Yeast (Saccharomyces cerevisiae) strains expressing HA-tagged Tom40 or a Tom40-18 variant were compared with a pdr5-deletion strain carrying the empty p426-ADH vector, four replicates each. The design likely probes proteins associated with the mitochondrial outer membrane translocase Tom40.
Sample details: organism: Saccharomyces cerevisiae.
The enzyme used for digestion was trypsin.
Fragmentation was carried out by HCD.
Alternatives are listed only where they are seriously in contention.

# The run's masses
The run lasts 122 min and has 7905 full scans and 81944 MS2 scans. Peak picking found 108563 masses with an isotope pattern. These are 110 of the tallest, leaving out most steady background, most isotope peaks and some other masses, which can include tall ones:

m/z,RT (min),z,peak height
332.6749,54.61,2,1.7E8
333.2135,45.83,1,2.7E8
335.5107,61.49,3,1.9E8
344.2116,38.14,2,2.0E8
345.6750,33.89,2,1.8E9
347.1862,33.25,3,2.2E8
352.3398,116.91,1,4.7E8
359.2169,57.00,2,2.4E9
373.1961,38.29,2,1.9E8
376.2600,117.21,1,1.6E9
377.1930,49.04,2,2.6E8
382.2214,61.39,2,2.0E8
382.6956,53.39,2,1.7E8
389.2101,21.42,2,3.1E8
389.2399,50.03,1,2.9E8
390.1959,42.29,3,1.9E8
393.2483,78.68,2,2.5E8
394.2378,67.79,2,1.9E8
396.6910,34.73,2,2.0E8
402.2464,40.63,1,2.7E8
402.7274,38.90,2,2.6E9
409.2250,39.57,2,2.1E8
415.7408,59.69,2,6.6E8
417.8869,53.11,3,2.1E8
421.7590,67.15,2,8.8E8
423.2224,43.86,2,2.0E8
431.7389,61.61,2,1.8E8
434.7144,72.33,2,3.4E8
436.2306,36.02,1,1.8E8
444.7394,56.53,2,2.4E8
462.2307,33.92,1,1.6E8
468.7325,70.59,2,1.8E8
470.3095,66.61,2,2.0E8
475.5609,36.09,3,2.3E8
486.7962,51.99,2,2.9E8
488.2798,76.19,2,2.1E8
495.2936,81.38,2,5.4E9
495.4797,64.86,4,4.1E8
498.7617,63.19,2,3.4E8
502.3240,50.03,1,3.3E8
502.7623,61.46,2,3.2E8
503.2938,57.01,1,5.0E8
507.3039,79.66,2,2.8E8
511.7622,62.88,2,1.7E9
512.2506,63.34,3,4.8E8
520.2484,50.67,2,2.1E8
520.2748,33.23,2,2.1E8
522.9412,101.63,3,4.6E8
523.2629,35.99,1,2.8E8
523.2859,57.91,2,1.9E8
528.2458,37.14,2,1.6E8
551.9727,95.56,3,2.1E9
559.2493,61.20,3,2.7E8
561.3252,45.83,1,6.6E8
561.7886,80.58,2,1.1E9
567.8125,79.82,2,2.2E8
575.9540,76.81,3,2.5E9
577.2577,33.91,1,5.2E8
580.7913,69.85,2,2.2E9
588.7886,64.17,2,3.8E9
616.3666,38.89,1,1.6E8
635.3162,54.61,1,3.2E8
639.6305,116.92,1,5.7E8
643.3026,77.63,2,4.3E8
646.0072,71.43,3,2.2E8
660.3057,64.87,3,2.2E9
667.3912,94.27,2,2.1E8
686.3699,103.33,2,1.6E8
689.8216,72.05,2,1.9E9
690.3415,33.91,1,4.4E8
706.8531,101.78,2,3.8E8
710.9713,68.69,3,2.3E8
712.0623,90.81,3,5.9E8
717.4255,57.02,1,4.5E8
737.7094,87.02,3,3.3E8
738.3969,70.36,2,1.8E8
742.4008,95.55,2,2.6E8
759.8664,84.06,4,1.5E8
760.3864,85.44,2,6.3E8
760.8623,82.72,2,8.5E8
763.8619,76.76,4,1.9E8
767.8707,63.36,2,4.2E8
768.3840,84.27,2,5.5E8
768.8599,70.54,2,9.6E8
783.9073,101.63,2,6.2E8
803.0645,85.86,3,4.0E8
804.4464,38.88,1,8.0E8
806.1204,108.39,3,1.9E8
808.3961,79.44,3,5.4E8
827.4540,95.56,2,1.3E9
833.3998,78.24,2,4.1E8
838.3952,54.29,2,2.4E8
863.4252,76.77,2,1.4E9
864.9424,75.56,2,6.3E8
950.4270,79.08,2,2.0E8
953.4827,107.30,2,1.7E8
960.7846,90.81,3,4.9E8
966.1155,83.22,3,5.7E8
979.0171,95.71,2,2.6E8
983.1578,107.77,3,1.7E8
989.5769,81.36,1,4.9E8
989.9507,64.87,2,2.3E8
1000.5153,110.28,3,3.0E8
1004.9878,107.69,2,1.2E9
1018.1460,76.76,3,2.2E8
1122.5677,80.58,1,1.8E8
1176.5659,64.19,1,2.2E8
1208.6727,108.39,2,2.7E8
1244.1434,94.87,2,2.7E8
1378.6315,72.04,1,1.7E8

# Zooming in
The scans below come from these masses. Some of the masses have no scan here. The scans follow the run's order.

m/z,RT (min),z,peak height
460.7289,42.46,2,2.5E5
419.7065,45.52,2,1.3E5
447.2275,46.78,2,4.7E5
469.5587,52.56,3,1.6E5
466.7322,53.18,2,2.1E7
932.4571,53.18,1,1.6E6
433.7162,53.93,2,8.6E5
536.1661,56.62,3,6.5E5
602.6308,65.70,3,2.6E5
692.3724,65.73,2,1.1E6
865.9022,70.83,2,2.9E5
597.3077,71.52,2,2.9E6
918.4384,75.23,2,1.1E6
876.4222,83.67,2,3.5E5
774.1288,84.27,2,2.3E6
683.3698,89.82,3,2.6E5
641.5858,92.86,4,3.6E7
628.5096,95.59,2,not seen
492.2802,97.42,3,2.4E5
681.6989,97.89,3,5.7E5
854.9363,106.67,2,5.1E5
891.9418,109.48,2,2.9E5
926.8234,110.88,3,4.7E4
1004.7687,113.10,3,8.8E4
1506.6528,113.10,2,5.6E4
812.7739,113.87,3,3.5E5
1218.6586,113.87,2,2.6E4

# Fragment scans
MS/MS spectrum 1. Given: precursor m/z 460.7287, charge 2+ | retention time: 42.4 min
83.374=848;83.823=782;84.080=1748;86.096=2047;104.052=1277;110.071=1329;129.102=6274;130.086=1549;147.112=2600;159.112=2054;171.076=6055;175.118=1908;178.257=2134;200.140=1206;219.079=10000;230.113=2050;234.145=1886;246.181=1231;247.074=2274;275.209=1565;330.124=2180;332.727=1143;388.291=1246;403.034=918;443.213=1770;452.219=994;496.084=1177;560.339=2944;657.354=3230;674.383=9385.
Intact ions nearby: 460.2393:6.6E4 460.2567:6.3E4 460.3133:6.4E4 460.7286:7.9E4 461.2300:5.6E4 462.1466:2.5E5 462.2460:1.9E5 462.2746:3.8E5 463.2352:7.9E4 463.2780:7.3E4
Best hit: DMNGDLKK, 99%
Peaks accounted for:
| m/z | ion |
|---|---|
| 84.080 | imm. K-NH3 |
| 86.096 | imm. L/I |
| 104.052 | imm. M |
| 129.102 | y1-H2O+ |
| 130.086 | y1-NH3+ |
| 147.112 | y1+ |
| 219.079 | a2+ |
| 247.074 | b2+ |
| 275.209 | y2+ |
| 388.291 | y3+ |
| 452.219 | parent-NH3++ |
| 560.339 | y5+ |
| 657.354 | y6-NH3+ |
| 674.383 | y6+ |

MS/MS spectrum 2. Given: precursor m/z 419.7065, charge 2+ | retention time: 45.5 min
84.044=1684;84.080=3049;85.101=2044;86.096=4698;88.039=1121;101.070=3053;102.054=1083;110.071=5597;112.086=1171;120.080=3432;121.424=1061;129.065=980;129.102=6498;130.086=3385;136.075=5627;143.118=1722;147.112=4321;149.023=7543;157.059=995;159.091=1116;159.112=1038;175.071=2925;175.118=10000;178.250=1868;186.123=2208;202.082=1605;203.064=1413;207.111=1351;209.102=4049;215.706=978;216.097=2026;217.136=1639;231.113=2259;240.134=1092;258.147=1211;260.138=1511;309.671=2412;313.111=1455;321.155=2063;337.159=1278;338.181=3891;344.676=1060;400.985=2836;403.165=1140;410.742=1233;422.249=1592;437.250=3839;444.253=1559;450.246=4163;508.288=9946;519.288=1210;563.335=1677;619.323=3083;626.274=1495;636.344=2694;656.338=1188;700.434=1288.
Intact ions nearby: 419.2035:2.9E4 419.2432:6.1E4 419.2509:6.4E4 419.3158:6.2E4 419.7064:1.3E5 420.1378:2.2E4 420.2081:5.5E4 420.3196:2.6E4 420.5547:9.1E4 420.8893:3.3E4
Best hit: DSQAVYR, 95%
Peaks accounted for:
| m/z | ion |
|---|---|
| 84.044 | imm. Q-NH3 |
| 88.039 | a1+ |
| 101.070 | imm. Q |
| 112.086 | imm. R-NH3 |
| 136.075 | imm. Y |
| 175.071 | a2+ |
| 175.118 | y1+ |
| 203.064 | b2+ |
| 313.111 | b3-H2O+ |
| 321.155 | y2-NH3+ |
| 338.181 | y2+ |
| 437.250 | y3+ |
| 508.288 | y4+ |
| 619.323 | y5-NH3+ |
| 636.344 | y5+ |

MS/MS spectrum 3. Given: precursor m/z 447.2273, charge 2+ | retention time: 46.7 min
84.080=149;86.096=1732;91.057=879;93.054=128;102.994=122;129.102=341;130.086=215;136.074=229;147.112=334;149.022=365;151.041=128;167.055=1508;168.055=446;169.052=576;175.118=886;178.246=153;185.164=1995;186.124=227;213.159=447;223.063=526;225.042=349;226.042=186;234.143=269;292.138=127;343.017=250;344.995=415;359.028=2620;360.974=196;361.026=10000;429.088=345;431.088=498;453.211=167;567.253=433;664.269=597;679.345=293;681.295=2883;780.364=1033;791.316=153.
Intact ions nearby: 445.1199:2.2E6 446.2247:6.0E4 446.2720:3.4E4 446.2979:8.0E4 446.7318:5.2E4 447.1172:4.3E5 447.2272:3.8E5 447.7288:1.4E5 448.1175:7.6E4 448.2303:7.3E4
Best hit: IVNNYDR, 99%
Peaks accounted for:
| m/z | ion |
|---|---|
| 86.096 | imm. L/I |
| 136.074 | imm. Y |
| 175.118 | y1+ |
| 185.164 | a2+ |
| 213.159 | b2+ |
| 453.211 | y3+ |
| 567.253 | y4+ |
| 664.269 | y5-NH3+ |
| 681.295 | y5+ |
| 780.364 | y6+ |

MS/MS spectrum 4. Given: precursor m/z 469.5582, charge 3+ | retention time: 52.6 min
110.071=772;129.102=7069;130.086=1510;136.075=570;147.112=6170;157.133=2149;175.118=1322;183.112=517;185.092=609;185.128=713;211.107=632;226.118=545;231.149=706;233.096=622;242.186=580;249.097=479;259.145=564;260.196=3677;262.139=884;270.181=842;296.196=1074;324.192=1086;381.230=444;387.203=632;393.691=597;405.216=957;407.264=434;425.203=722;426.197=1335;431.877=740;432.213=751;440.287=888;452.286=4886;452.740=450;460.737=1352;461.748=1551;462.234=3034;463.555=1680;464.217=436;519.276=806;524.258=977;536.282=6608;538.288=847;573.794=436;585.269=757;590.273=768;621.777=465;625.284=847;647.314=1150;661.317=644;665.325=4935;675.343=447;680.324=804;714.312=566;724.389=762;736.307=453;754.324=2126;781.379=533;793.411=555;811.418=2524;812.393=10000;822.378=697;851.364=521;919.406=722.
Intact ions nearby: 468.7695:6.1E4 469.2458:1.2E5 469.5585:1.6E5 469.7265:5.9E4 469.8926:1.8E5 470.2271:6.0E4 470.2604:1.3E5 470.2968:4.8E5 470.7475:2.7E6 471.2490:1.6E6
Best hit: EMVKDEHIYDK, 99%
Peaks accounted for:
| m/z | ion |
|---|---|
| 110.071 | imm. H |
| 129.102 | y1-H2O+ |
| 130.086 | y1-NH3+ |
| 136.075 | imm. Y |
| 147.112 | y1+ |
| 233.096 | a2+ |
| 262.139 | y2+ |
| 393.691 | y6-H2O++ |
| 425.203 | y3+ |
| 426.197 | b7-H2O++ |
| 463.555 | parent-H2O+++ |
| 524.258 | y8++ |
| 538.288 | y4+ |
| 573.794 | y9++ |
| 585.269 | b5-H2O+ |
| 621.777 | b10-H2O++ |
| 675.343 | y5+ |
| 714.312 | b6-H2O+ |
| 851.364 | b7-H2O+ |
| 919.406 | y7+ |

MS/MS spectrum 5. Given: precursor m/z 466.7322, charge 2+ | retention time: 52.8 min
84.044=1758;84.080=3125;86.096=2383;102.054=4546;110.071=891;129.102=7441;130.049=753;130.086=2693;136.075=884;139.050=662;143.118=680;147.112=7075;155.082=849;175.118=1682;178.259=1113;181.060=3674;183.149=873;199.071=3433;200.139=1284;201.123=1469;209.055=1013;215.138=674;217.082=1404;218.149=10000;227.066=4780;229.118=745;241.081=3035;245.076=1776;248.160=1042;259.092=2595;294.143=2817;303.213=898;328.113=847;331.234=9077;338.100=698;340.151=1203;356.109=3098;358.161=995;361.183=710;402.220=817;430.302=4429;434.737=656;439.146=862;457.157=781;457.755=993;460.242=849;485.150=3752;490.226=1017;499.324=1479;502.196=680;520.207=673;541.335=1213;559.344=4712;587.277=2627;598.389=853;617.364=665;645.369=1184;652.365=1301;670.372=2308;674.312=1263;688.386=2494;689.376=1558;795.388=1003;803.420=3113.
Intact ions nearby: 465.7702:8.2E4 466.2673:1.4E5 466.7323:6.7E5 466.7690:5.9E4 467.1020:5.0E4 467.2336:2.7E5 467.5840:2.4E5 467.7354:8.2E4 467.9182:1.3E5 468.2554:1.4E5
Best hit: EDEEVLAK, 99%
Peaks accounted for:
| m/z | ion |
|---|---|
| 84.044 | imm. E-H2O |
| 84.080 | imm. K-NH3 |
| 86.096 | imm. L/I |
| 102.054 | a1+ |
| 129.102 | y1-H2O+ |
| 130.086 | y1-NH3+ |
| 147.112 | y1+ |
| 200.139 | y2-H2O+ |
| 201.123 | y2-NH3+ |
| 217.082 | a2+ |
| 218.149 | y2+ |
| 227.066 | b2-H2O+ |
| 229.118 | internal EV |
| 241.081 | internal EE-H2O |
| 245.076 | b2+ |
| 259.092 | internal EE |
| 331.234 | y3+ |
| 340.151 | internal EEV-H2O |
| 356.109 | b3-H2O+ |
| 358.161 | internal EEV |
| 430.302 | y4+ |
| 485.150 | b4-H2O+ |
| 541.335 | y5-H2O+ |
| 559.344 | y5+ |
| 670.372 | y6-H2O+ |
| 688.386 | y6+ |
| 803.420 | y7+ |

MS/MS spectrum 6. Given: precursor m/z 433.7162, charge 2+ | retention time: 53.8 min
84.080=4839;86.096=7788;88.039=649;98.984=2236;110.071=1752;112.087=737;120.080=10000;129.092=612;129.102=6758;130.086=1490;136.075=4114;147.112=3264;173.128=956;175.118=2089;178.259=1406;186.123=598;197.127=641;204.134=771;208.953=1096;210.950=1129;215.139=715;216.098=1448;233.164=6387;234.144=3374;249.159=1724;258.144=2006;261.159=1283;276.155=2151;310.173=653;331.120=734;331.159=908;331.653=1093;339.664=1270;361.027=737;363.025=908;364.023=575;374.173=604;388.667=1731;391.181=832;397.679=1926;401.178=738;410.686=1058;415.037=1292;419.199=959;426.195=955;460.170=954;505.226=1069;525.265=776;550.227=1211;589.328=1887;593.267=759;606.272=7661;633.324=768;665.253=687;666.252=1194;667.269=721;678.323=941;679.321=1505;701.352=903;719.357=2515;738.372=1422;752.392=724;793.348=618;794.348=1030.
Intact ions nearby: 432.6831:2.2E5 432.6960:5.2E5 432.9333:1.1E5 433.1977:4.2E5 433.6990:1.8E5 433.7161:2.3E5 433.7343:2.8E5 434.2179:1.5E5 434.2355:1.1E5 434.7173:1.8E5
Best hit: FLTNDEK, 99%
Peaks accounted for:
| m/z | ion |
|---|---|
| 84.080 | imm. K-NH3 |
| 86.096 | imm. L/I |
| 88.039 | imm. D |
| 120.080 | imm. F |
| 129.102 | y1-H2O+ |
| 130.086 | y1-NH3+ |
| 147.112 | y1+ |
| 197.127 | internal LT-H2O |
| 215.139 | internal LT |
| 216.098 | internal TN |
| 233.164 | a2+ |
| 258.144 | y2-H2O+ |
| 261.159 | b2+ |
| 276.155 | y2+ |
| 391.181 | y3+ |
| 460.170 | internal TNDE |
| 505.226 | y4+ |
| 606.272 | y5+ |
| 701.352 | y6-H2O+ |
| 719.357 | y6+ |

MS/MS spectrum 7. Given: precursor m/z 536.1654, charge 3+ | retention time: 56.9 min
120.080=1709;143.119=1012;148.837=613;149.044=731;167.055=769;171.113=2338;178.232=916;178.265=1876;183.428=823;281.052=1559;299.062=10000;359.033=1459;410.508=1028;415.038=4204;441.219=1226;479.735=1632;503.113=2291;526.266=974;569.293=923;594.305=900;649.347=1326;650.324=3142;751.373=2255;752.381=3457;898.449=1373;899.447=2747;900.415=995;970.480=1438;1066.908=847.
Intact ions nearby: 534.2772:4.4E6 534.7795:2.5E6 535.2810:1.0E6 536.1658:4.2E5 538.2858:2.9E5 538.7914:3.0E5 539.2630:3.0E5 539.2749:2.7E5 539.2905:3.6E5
Best hit: no peptide assigned

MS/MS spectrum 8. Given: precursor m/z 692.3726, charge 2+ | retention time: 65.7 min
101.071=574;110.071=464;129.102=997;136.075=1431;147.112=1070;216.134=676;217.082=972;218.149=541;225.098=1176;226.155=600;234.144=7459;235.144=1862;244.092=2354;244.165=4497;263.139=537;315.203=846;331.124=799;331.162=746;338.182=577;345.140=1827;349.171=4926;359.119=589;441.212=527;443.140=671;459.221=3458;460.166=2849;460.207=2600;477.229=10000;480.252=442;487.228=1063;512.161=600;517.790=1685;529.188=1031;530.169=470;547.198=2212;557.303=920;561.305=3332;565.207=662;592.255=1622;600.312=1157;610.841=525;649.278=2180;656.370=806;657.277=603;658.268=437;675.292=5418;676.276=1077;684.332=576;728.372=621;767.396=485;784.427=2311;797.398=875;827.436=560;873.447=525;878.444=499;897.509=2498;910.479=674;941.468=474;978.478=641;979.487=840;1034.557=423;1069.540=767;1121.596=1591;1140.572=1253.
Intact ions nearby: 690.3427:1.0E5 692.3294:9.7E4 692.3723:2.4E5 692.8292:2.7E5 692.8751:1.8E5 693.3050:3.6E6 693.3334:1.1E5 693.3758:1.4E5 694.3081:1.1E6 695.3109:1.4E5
Best hit: YVSHIQVNQAPK, 99%
Peaks accounted for:
| m/z | ion |
|---|---|
| 101.071 | imm. Q |
| 110.071 | imm. H |
| 129.102 | y1-H2O+ |
| 136.075 | imm. Y |
| 147.112 | y1+ |
| 226.155 | y2-H2O+ |
| 235.144 | a2+ |
| 244.165 | y2+ |
| 263.139 | b2+ |
| 315.203 | y3+ |
| 338.182 | internal SHI |
| 487.228 | b4+ |
| 517.790 | y9++ |
| 557.303 | y5+ |
| 561.305 | y10++ |
| 600.312 | b5+ |
| 610.841 | y11++ |
| 656.370 | y6+ |
| 728.372 | b6+ |
| 767.396 | y7-NH3+ |
| 784.427 | y7+ |
| 827.436 | b7+ |
| 897.509 | y8+ |
| 1069.540 | b9+ |
| 1121.596 | y10+ |
| 1140.572 | b10+ |

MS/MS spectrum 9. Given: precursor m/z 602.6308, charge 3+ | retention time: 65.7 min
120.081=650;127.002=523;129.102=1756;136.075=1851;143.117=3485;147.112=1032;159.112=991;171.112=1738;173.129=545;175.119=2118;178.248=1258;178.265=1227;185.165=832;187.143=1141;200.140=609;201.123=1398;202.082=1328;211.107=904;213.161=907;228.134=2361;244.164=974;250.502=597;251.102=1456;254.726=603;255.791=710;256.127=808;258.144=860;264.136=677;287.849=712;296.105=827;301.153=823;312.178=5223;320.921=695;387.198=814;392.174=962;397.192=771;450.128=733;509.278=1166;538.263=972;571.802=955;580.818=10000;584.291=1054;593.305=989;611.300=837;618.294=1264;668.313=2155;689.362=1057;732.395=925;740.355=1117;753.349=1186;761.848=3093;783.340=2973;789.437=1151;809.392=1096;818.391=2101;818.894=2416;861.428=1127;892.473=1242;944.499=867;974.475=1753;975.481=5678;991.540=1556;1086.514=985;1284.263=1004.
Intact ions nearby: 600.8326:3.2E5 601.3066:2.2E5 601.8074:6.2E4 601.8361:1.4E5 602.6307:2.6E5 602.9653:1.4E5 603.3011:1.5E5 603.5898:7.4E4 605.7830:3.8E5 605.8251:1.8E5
Best hit: GLLSAEHTTLN[+0.9840]GSPDHR, 99%
Peaks accounted for:
| m/z | ion |
|---|---|
| 143.117 | a2+ |
| 171.112 | b2+ |
| 175.119 | y1+ |
| 312.178 | y2+ |
| 392.174 | y7++ |
| 611.300 | y5+ |
| 618.294 | y11++ |
| 668.313 | y6+ |
| 761.848 | y14++ |
| 783.340 | y7+ |
| 809.392 | y15-H2O++ |
| 818.391 | y15++ |
| 818.894 | y15++ iso1 |

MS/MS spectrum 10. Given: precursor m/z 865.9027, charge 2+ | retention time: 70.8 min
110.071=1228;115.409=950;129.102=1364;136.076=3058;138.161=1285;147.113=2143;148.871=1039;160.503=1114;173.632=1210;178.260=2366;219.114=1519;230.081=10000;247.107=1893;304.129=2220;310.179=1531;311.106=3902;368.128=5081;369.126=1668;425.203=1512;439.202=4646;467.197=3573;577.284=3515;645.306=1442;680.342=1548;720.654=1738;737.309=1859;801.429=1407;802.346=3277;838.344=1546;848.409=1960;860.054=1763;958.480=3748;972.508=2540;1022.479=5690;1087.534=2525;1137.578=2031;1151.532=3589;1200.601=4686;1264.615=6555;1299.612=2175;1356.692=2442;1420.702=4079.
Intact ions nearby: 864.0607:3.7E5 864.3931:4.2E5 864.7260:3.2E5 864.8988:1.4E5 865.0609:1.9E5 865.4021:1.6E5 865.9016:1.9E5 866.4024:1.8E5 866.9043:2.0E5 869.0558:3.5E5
Best hit: YM[+15.9949]GVIEGM[+15.9949]QITEAEK, 99%
Peaks accounted for:
| m/z | ion |
|---|---|
| 129.102 | y1-H2O+ |
| 136.076 | imm. Y |
| 147.113 | y1+ |
| 247.107 | b2-CH4SO+ |
| 304.129 | b3-CH4SO+ |
| 311.106 | b2+ |
| 368.128 | b3+ |
| 439.202 | a4+ |
| 467.197 | b4+ |
| 577.284 | y5+ |
| 958.480 | y9-CH4SO+ |
| 1022.479 | y9+ |
| 1087.534 | y10-CH4SO+ |
| 1151.532 | y10+ |
| 1264.615 | y11+ |
| 1420.702 | y13+ |

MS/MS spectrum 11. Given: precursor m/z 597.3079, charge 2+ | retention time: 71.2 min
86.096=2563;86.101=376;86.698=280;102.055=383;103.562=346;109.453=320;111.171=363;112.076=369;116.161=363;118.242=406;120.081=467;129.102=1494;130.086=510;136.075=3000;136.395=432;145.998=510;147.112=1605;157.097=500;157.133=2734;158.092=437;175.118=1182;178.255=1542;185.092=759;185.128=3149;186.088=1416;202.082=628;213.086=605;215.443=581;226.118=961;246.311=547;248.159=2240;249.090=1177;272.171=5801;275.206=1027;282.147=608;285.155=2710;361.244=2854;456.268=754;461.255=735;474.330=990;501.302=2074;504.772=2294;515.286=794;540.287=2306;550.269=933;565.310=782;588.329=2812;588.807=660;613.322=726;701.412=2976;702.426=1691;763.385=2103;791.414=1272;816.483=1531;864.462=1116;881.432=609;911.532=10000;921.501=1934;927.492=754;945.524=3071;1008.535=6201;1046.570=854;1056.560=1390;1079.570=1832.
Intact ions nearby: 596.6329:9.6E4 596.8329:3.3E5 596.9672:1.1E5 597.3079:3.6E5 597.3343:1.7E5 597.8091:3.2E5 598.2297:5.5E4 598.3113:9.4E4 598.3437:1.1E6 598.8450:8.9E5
Best hit: M[+15.9949]TENDLILTK, 99%
Peaks accounted for:
| m/z | ion |
|---|---|
| 86.096 | imm. L/I |
| 102.055 | imm. E |
| 129.102 | y1-H2O+ |
| 130.086 | y1-NH3+ |
| 147.112 | y1+ |
| 185.092 | b2-CH4SO+ |
| 248.159 | y2+ |
| 249.090 | b2+ |
| 361.244 | y3+ |
| 474.330 | y4+ |
| 565.310 | parent-CH4SO++ |
| 816.483 | y7+ |
| 945.524 | y8+ |
| 1046.570 | y9+ |

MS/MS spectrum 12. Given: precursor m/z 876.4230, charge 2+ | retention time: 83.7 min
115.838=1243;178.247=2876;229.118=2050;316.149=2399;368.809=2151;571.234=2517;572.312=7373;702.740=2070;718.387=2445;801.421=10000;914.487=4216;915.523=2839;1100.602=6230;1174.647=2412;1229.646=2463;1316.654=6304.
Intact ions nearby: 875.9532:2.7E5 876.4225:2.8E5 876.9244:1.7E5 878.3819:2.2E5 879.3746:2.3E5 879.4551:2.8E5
Best hit: ANSYSEWITQPNVSR, 90%
Peaks accounted for:
| m/z | ion |
|---|---|
| 572.312 | y5+ |
| 801.421 | y7+ |
| 914.487 | y8+ |
| 1100.602 | y9+ |
| 1229.646 | y10+ |
| 1316.654 | y11+ |

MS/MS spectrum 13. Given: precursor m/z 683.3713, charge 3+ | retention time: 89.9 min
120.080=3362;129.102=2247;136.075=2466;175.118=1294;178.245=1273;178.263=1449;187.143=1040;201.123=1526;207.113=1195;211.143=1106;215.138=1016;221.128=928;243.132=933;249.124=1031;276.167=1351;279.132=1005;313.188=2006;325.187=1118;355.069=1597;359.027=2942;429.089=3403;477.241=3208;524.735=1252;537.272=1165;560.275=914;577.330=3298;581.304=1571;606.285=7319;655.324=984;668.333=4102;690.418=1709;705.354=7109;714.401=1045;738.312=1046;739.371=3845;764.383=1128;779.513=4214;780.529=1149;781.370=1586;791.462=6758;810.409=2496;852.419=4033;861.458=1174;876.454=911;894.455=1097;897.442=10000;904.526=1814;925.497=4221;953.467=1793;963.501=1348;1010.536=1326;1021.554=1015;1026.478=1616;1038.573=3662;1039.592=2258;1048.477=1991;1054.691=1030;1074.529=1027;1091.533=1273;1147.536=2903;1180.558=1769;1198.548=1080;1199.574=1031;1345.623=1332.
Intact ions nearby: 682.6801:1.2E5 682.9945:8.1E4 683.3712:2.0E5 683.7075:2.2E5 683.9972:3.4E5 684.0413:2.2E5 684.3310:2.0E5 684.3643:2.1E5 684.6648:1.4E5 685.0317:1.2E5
Best hit: IKIEETPNLISAASTTGFR, 99%
Peaks accounted for:
| m/z | ion |
|---|---|
| 120.080 | imm. F |
| 175.118 | y1+ |
| 325.187 | internal PNL |
| 581.304 | y5+ |
| 668.333 | y6+ |
| 714.401 | b6+ |
| 739.371 | y7+ |
| 810.409 | y8+ |
| 897.442 | y9+ |
| 925.497 | b8+ |
| 1010.536 | y10+ |
| 1021.554 | b9-NH3+ |
| 1038.573 | b9+ |
Probably mixed in: TKEYLEFDATFVESNTR/3 at m/z 684.00, with y2+ 276.167, y4+ 477.241, y5+ 606.285, y6+ 705.354, b6+ 764.383, y7+ 852.419, y8+ 953.467, b8+ 1026.478, b11+ 1345.623

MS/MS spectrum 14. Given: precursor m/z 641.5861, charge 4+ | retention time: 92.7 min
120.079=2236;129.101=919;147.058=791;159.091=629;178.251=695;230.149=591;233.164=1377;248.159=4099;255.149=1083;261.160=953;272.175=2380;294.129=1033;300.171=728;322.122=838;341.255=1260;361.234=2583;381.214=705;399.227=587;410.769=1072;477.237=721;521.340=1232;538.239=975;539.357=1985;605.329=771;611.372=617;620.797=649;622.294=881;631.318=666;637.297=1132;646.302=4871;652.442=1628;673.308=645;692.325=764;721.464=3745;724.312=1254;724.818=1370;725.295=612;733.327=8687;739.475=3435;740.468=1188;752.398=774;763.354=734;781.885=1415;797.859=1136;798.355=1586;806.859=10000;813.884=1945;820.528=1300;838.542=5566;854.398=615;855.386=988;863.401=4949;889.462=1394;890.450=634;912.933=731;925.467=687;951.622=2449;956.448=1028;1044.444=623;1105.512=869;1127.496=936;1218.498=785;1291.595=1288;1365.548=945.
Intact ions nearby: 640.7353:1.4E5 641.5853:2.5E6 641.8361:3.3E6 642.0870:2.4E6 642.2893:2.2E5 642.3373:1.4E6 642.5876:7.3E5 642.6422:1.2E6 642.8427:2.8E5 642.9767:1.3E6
Best hit: KVLPTLSVLFC[+71.0371]GETDHFKNDTK, 40%
Peaks accounted for:
| m/z | ion |
|---|---|
| 120.079 | imm. F |
| 129.101 | y1-H2O+ |
| 230.149 | y2-H2O+ |
| 233.164 | internal LF-CO |
| 248.159 | y2+ |
| 261.160 | internal LF |
| 294.129 | internal FC[+71.0371]-CO |
| 322.122 | internal FC[+71.0371] |
| 341.255 | b3+ |
| 361.234 | b7-H2O++ |
| 399.227 | internal PTLS |
| 410.769 | b8-H2O++ |
| 477.237 | y4+ |
| 521.340 | b5-H2O+ |
| 538.239 | y13+++ |
| 539.357 | b5+ |
| 605.329 | y5+ |
| 637.297 | y11-H2O++ |
| 646.302 | y11++ |
| 652.442 | b6+ |
| 721.464 | b7-H2O+ |
| 724.312 | y12-H2O++ |
| 724.818 | y12-NH3++ |
| 733.327 | y12++ |
| 739.475 | b7+ |
| 752.398 | y6+ |
| 797.859 | y13-H2O++ |
| 798.355 | y13-NH3++ |
| 806.859 | y13++ |
| 820.528 | b8-H2O+ |
| 838.542 | b8+ |
| 854.398 | y14-H2O++ |
| 863.401 | y14++ |
| 889.462 | y7+ |
| 912.933 | y15++ |
| 951.622 | b9+ |
| 956.448 | y16++ |
| 1105.512 | y9+ |
| 1291.595 | y11+ |

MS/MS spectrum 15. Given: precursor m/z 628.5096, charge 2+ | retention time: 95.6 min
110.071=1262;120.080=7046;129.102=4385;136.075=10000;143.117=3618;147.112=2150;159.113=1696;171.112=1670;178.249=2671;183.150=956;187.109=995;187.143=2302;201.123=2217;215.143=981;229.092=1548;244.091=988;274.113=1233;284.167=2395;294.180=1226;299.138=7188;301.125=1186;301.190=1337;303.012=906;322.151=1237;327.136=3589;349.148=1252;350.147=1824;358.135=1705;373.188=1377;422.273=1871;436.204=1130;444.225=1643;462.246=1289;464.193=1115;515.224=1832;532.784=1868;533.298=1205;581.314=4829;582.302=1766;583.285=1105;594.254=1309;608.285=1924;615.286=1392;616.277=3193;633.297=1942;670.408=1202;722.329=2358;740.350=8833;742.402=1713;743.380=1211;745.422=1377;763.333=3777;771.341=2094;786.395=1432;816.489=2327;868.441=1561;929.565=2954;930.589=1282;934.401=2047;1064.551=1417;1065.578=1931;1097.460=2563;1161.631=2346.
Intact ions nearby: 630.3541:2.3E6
Best hit: unidentified

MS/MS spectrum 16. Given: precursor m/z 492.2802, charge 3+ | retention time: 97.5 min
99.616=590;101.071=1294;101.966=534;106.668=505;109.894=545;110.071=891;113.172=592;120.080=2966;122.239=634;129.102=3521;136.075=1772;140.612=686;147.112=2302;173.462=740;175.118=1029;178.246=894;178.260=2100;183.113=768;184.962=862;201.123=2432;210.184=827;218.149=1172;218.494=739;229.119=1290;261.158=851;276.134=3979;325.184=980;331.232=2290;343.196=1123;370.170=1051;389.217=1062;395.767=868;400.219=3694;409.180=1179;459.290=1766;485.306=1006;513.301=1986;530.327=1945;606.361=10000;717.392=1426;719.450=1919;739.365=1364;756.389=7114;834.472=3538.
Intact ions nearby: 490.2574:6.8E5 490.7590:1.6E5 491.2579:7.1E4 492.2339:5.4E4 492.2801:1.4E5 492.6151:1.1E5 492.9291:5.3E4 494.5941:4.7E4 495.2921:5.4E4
Best hit: KVN[+0.9840]GLQDIFQIAK, 95%
Peaks accounted for:
| m/z | ion |
|---|---|
| 101.071 | imm. Q |
| 120.080 | imm. F |
| 129.102 | y1-H2O+ |
| 147.112 | y1+ |
| 201.123 | y2-NH3+ |
| 218.149 | y2+ |
| 229.119 | internal DI |
| 261.158 | internal IF |
| 276.134 | internal FQ |
| 325.184 | b3-H2O+ |
| 331.232 | y3+ |
| 343.196 | b3+ |
| 389.217 | internal IFQ |
| 400.219 | b4+ |
| 459.290 | y4+ |
| 485.306 | a5+ |
| 513.301 | b5+ |
| 606.361 | y5+ |
| 719.450 | y6+ |
| 739.365 | b7-NH3+ |
| 756.389 | b7+ |
| 834.472 | y7+ |

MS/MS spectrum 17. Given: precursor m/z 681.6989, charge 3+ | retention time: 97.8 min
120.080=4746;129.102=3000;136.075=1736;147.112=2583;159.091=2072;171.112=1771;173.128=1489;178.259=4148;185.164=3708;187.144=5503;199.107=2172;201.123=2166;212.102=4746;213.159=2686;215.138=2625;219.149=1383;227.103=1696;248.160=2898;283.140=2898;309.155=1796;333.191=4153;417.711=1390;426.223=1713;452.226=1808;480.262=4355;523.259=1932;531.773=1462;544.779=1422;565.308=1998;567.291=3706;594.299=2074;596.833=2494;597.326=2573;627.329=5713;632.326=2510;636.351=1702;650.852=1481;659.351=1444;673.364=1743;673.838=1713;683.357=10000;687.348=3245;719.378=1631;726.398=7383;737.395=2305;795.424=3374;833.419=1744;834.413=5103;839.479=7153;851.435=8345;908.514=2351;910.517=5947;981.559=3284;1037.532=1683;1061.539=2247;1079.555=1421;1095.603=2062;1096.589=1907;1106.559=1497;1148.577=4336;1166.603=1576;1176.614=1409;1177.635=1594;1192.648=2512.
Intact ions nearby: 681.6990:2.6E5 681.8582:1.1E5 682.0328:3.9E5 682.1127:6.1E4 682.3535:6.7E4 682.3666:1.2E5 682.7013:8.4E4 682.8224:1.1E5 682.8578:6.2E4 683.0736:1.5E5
Best hit: KAHDIATNPNAAIVFFWK, 99%
Peaks accounted for:
| m/z | ion |
|---|---|
| 120.080 | imm. F |
| 129.102 | y1-H2O+ |
| 147.112 | y1+ |
| 159.091 | imm. W |
| 185.164 | internal IV-CO |
| 212.102 | internal NP |
| 213.159 | internal IV |
| 283.140 | internal PNA |
| 333.191 | y2+ |
| 417.711 | b8-NH3++ |
| 426.223 | b8++ |
| 452.226 | b4+ |
| 480.262 | y3+ |
| 523.259 | b10-NH3++ |
| 531.773 | b10++ |
| 565.308 | b5+ |
| 567.291 | b11++ |
| 594.299 | b12-NH3++ |
| 596.833 | y10++ |
| 627.329 | y4+ |
| 636.351 | b6+ |
| 659.351 | b13++ |
| 719.378 | b7-H2O+ |
| 726.398 | y5+ |
| 737.395 | b7+ |
| 833.419 | b8-H2O+ |
| 834.413 | b8-NH3+ |
| 839.479 | y6+ |
| 851.435 | b8+ |
| 910.517 | y7+ |
| 981.559 | y8+ |
| 1095.603 | y9+ |
| 1192.648 | y10+ |

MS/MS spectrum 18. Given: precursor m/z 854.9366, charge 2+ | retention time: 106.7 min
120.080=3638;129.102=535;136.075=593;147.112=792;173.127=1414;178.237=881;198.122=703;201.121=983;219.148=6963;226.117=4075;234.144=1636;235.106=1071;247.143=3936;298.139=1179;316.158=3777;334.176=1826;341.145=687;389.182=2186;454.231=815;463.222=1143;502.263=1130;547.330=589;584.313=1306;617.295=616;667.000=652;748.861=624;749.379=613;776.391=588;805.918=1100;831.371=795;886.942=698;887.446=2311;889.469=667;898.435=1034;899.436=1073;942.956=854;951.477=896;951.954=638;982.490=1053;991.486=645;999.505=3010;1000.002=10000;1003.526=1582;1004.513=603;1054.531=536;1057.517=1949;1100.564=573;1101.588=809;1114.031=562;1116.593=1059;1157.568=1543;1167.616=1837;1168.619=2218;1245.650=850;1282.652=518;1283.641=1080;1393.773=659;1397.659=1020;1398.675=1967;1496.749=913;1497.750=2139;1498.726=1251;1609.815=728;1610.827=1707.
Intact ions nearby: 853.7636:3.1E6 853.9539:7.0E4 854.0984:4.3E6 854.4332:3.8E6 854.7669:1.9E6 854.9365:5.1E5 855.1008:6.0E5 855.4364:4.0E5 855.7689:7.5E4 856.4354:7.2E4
Best hit: DSLFELNLNDC[+71.0371]LLK selected as M+1, 90%
Peaks accounted for:
| m/z | ion |
|---|---|
| 120.080 | imm. F |
| 129.102 | y1-H2O+ |
| 147.112 | y1+ |
| 298.139 | b3-H2O+ |
| 463.222 | b4+ |
| 502.263 | y8++ |
| 547.330 | y4+ |
| 776.391 | y6+ |
| 889.469 | y7+ |
| 1003.526 | y8+ |
| 1116.593 | y9+ |
| 1245.650 | y10+ |

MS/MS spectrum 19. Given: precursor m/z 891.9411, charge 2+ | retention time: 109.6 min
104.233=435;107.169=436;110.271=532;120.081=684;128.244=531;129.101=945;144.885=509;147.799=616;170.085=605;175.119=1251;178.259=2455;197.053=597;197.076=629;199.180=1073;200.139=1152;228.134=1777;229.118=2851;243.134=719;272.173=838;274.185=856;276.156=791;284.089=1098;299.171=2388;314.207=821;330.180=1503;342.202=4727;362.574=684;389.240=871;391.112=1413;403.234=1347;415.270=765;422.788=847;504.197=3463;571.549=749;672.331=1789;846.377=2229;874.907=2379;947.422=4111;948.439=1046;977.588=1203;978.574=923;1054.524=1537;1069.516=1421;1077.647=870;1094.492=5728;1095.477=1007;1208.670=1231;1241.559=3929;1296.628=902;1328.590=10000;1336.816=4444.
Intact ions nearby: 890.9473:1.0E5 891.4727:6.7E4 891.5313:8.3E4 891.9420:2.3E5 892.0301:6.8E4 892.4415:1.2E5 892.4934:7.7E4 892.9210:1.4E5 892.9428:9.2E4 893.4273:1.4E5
Best hit: LDLISFFTC[+71.0371]GPDEVR, 90%
Peaks accounted for:
| m/z | ion |
|---|---|
| 120.081 | imm. F |
| 175.119 | y1+ |
| 229.118 | b2+ |
| 274.185 | y2+ |
| 314.207 | a3+ |
| 342.202 | b3+ |
| 403.234 | y3+ |
| 672.331 | y6+ |
| 846.377 | y7+ |
| 947.422 | y8+ |
| 1094.492 | y9+ |
| 1241.559 | y10+ |
| 1328.590 | y11+ |

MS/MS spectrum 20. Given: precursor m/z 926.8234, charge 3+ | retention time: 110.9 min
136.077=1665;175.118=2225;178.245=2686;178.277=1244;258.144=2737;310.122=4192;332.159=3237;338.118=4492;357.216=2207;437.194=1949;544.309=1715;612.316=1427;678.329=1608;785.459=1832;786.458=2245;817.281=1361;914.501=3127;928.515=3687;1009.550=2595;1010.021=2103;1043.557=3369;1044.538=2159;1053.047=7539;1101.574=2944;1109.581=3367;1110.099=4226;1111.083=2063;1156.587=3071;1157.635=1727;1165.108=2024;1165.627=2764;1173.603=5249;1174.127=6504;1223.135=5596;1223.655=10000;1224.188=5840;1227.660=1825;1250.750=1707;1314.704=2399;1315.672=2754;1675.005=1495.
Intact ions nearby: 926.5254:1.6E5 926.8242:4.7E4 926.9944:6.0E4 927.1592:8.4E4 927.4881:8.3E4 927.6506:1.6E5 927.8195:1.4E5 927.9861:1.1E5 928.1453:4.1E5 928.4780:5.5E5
Best hit: YC[+71.0371]VQLSQIQSQISALEEQLQQIR selected as M+2, 85%
Peaks accounted for:
| m/z | ion |
|---|---|
| 136.077 | imm. Y |
| 175.118 | y1+ |
| 310.122 | a2+ |
| 338.118 | b2+ |
| 437.194 | b3+ |
| 678.329 | b5+ |
| 785.459 | y6+ |
| 786.458 | y6+ iso1 |
| 914.501 | y7+ |
| 1043.557 | y8+ |
| 1227.660 | y10+ |
| 1314.704 | y11+ |

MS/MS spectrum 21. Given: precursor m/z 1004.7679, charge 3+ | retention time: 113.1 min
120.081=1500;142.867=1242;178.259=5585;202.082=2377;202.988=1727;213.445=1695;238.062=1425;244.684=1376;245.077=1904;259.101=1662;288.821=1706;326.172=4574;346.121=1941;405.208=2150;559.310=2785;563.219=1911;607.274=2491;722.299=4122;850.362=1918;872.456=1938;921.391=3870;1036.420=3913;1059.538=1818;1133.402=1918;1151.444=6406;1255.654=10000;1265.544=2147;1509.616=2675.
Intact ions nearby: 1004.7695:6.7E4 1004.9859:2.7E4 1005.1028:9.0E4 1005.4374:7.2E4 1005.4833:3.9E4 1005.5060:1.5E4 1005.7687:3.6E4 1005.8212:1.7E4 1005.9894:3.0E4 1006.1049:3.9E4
Best hit: NSGFDPLDVLAM[+15.9949]VEDELDDAQDSDETR, 90%
Peaks accounted for:
| m/z | ion |
|---|---|
| 120.081 | imm. F |
| 202.082 | b2+ |
| 259.101 | b3+ |
| 326.172 | internal DPL |
| 405.208 | y3+ |
| 607.274 | y5+ |
| 722.299 | y6+ |
| 850.362 | y7+ |
| 921.391 | y8+ |
| 1036.420 | y9+ |
| 1151.444 | y10+ |

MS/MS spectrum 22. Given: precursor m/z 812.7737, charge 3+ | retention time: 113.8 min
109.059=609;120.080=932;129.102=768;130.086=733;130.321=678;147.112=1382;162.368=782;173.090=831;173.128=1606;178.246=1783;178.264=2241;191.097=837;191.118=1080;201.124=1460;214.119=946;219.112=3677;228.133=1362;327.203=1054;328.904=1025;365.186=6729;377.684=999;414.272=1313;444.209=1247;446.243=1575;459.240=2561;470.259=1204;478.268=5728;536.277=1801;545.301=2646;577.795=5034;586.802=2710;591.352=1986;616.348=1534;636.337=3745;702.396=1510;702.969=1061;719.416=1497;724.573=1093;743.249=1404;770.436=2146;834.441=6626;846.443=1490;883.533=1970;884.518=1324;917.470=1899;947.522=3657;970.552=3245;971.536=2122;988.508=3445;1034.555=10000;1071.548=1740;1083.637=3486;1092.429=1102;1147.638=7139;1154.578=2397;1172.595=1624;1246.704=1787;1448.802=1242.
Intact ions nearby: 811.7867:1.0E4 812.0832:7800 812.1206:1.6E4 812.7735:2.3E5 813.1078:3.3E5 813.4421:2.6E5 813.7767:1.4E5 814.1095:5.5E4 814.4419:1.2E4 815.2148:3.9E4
Best hit: FAINVATEAATTVLSIDQIIM[+15.9949]AK, 99%
Peaks accounted for:
| m/z | ion |
|---|---|
| 120.080 | imm. F |
| 129.102 | y1-H2O+ |
| 130.086 | y1-NH3+ |
| 147.112 | y1+ |
| 173.090 | internal AT |
| 191.118 | a2+ |
| 201.124 | y2-NH3+ |
| 214.119 | internal NV |
| 219.112 | b2+ |
| 228.133 | internal IN |
| 327.203 | internal INV |
| 365.186 | y3+ |
| 414.272 | y4-CH4SO+ |
| 444.209 | internal SIDQ |
| 446.243 | b4+ |
| 470.259 | internal IDQI |
| 478.268 | y4+ |
| 545.301 | b5+ |
| 591.352 | y5+ |
| 616.348 | b6+ |
| 702.396 | y6-NH3+ |
| 719.416 | y6+ |
| 770.436 | y7-CH4SO+ |
| 834.441 | y7+ |
| 846.443 | b8+ |
| 917.470 | b9+ |
| 947.522 | y8+ |
| 970.552 | y9-CH4SO+ |
| 988.508 | b10+ |
| 1034.555 | y9+ |
| 1071.548 | b11-H2O+ |
| 1083.637 | y10-CH4SO+ |
| 1147.638 | y10+ |
| 1172.595 | b12-H2O+ |
| 1246.704 | y11+ |
| 1448.802 | y13+ |

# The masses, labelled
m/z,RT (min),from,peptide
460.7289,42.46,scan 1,DMNGDLKK
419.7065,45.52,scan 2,DSQAVYR
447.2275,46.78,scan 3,IVNNYDR
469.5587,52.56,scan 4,EMVKDEHIYDK
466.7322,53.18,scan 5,EDEEVLAK
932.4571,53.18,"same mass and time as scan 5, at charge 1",EDEEVLAK
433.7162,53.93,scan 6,FLTNDEK
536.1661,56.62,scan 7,no label
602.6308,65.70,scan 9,GLLSAEHTTLN[+0.9840]GSPDHR
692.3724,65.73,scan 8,YVSHIQVNQAPK
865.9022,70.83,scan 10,YM[+15.9949]GVIEGM[+15.9949]QITEAEK
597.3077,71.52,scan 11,M[+15.9949]TENDLILTK
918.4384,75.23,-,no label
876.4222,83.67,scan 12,ANSYSEWITQPNVSR
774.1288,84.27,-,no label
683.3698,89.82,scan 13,IKIEETPNLISAASTTGFR
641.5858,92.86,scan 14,KVLPTLSVLFC[+71.0371]GETDHFKNDTK (only a guess)
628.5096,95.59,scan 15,no label
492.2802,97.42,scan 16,KVN[+0.9840]GLQDIFQIAK
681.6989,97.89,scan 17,KAHDIATNPNAAIVFFWK
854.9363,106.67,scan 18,DSLFELNLNDC[+71.0371]LLK selected as M+1
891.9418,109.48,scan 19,LDLISFFTC[+71.0371]GPDEVR
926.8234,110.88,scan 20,YC[+71.0371]VQLSQIQSQISALEEQLQQIR selected as M+2
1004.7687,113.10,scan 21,NSGFDPLDVLAM[+15.9949]VEDELDDAQDSDETR
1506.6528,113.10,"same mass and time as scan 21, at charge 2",NSGFDPLDVLAM[+15.9949]VEDELDDAQDSDETR
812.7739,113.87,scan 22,FAINVATEAATTVLSIDQIIM[+15.9949]AK
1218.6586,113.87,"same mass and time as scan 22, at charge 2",FAINVATEAATTVLSIDQIIM[+15.9949]AK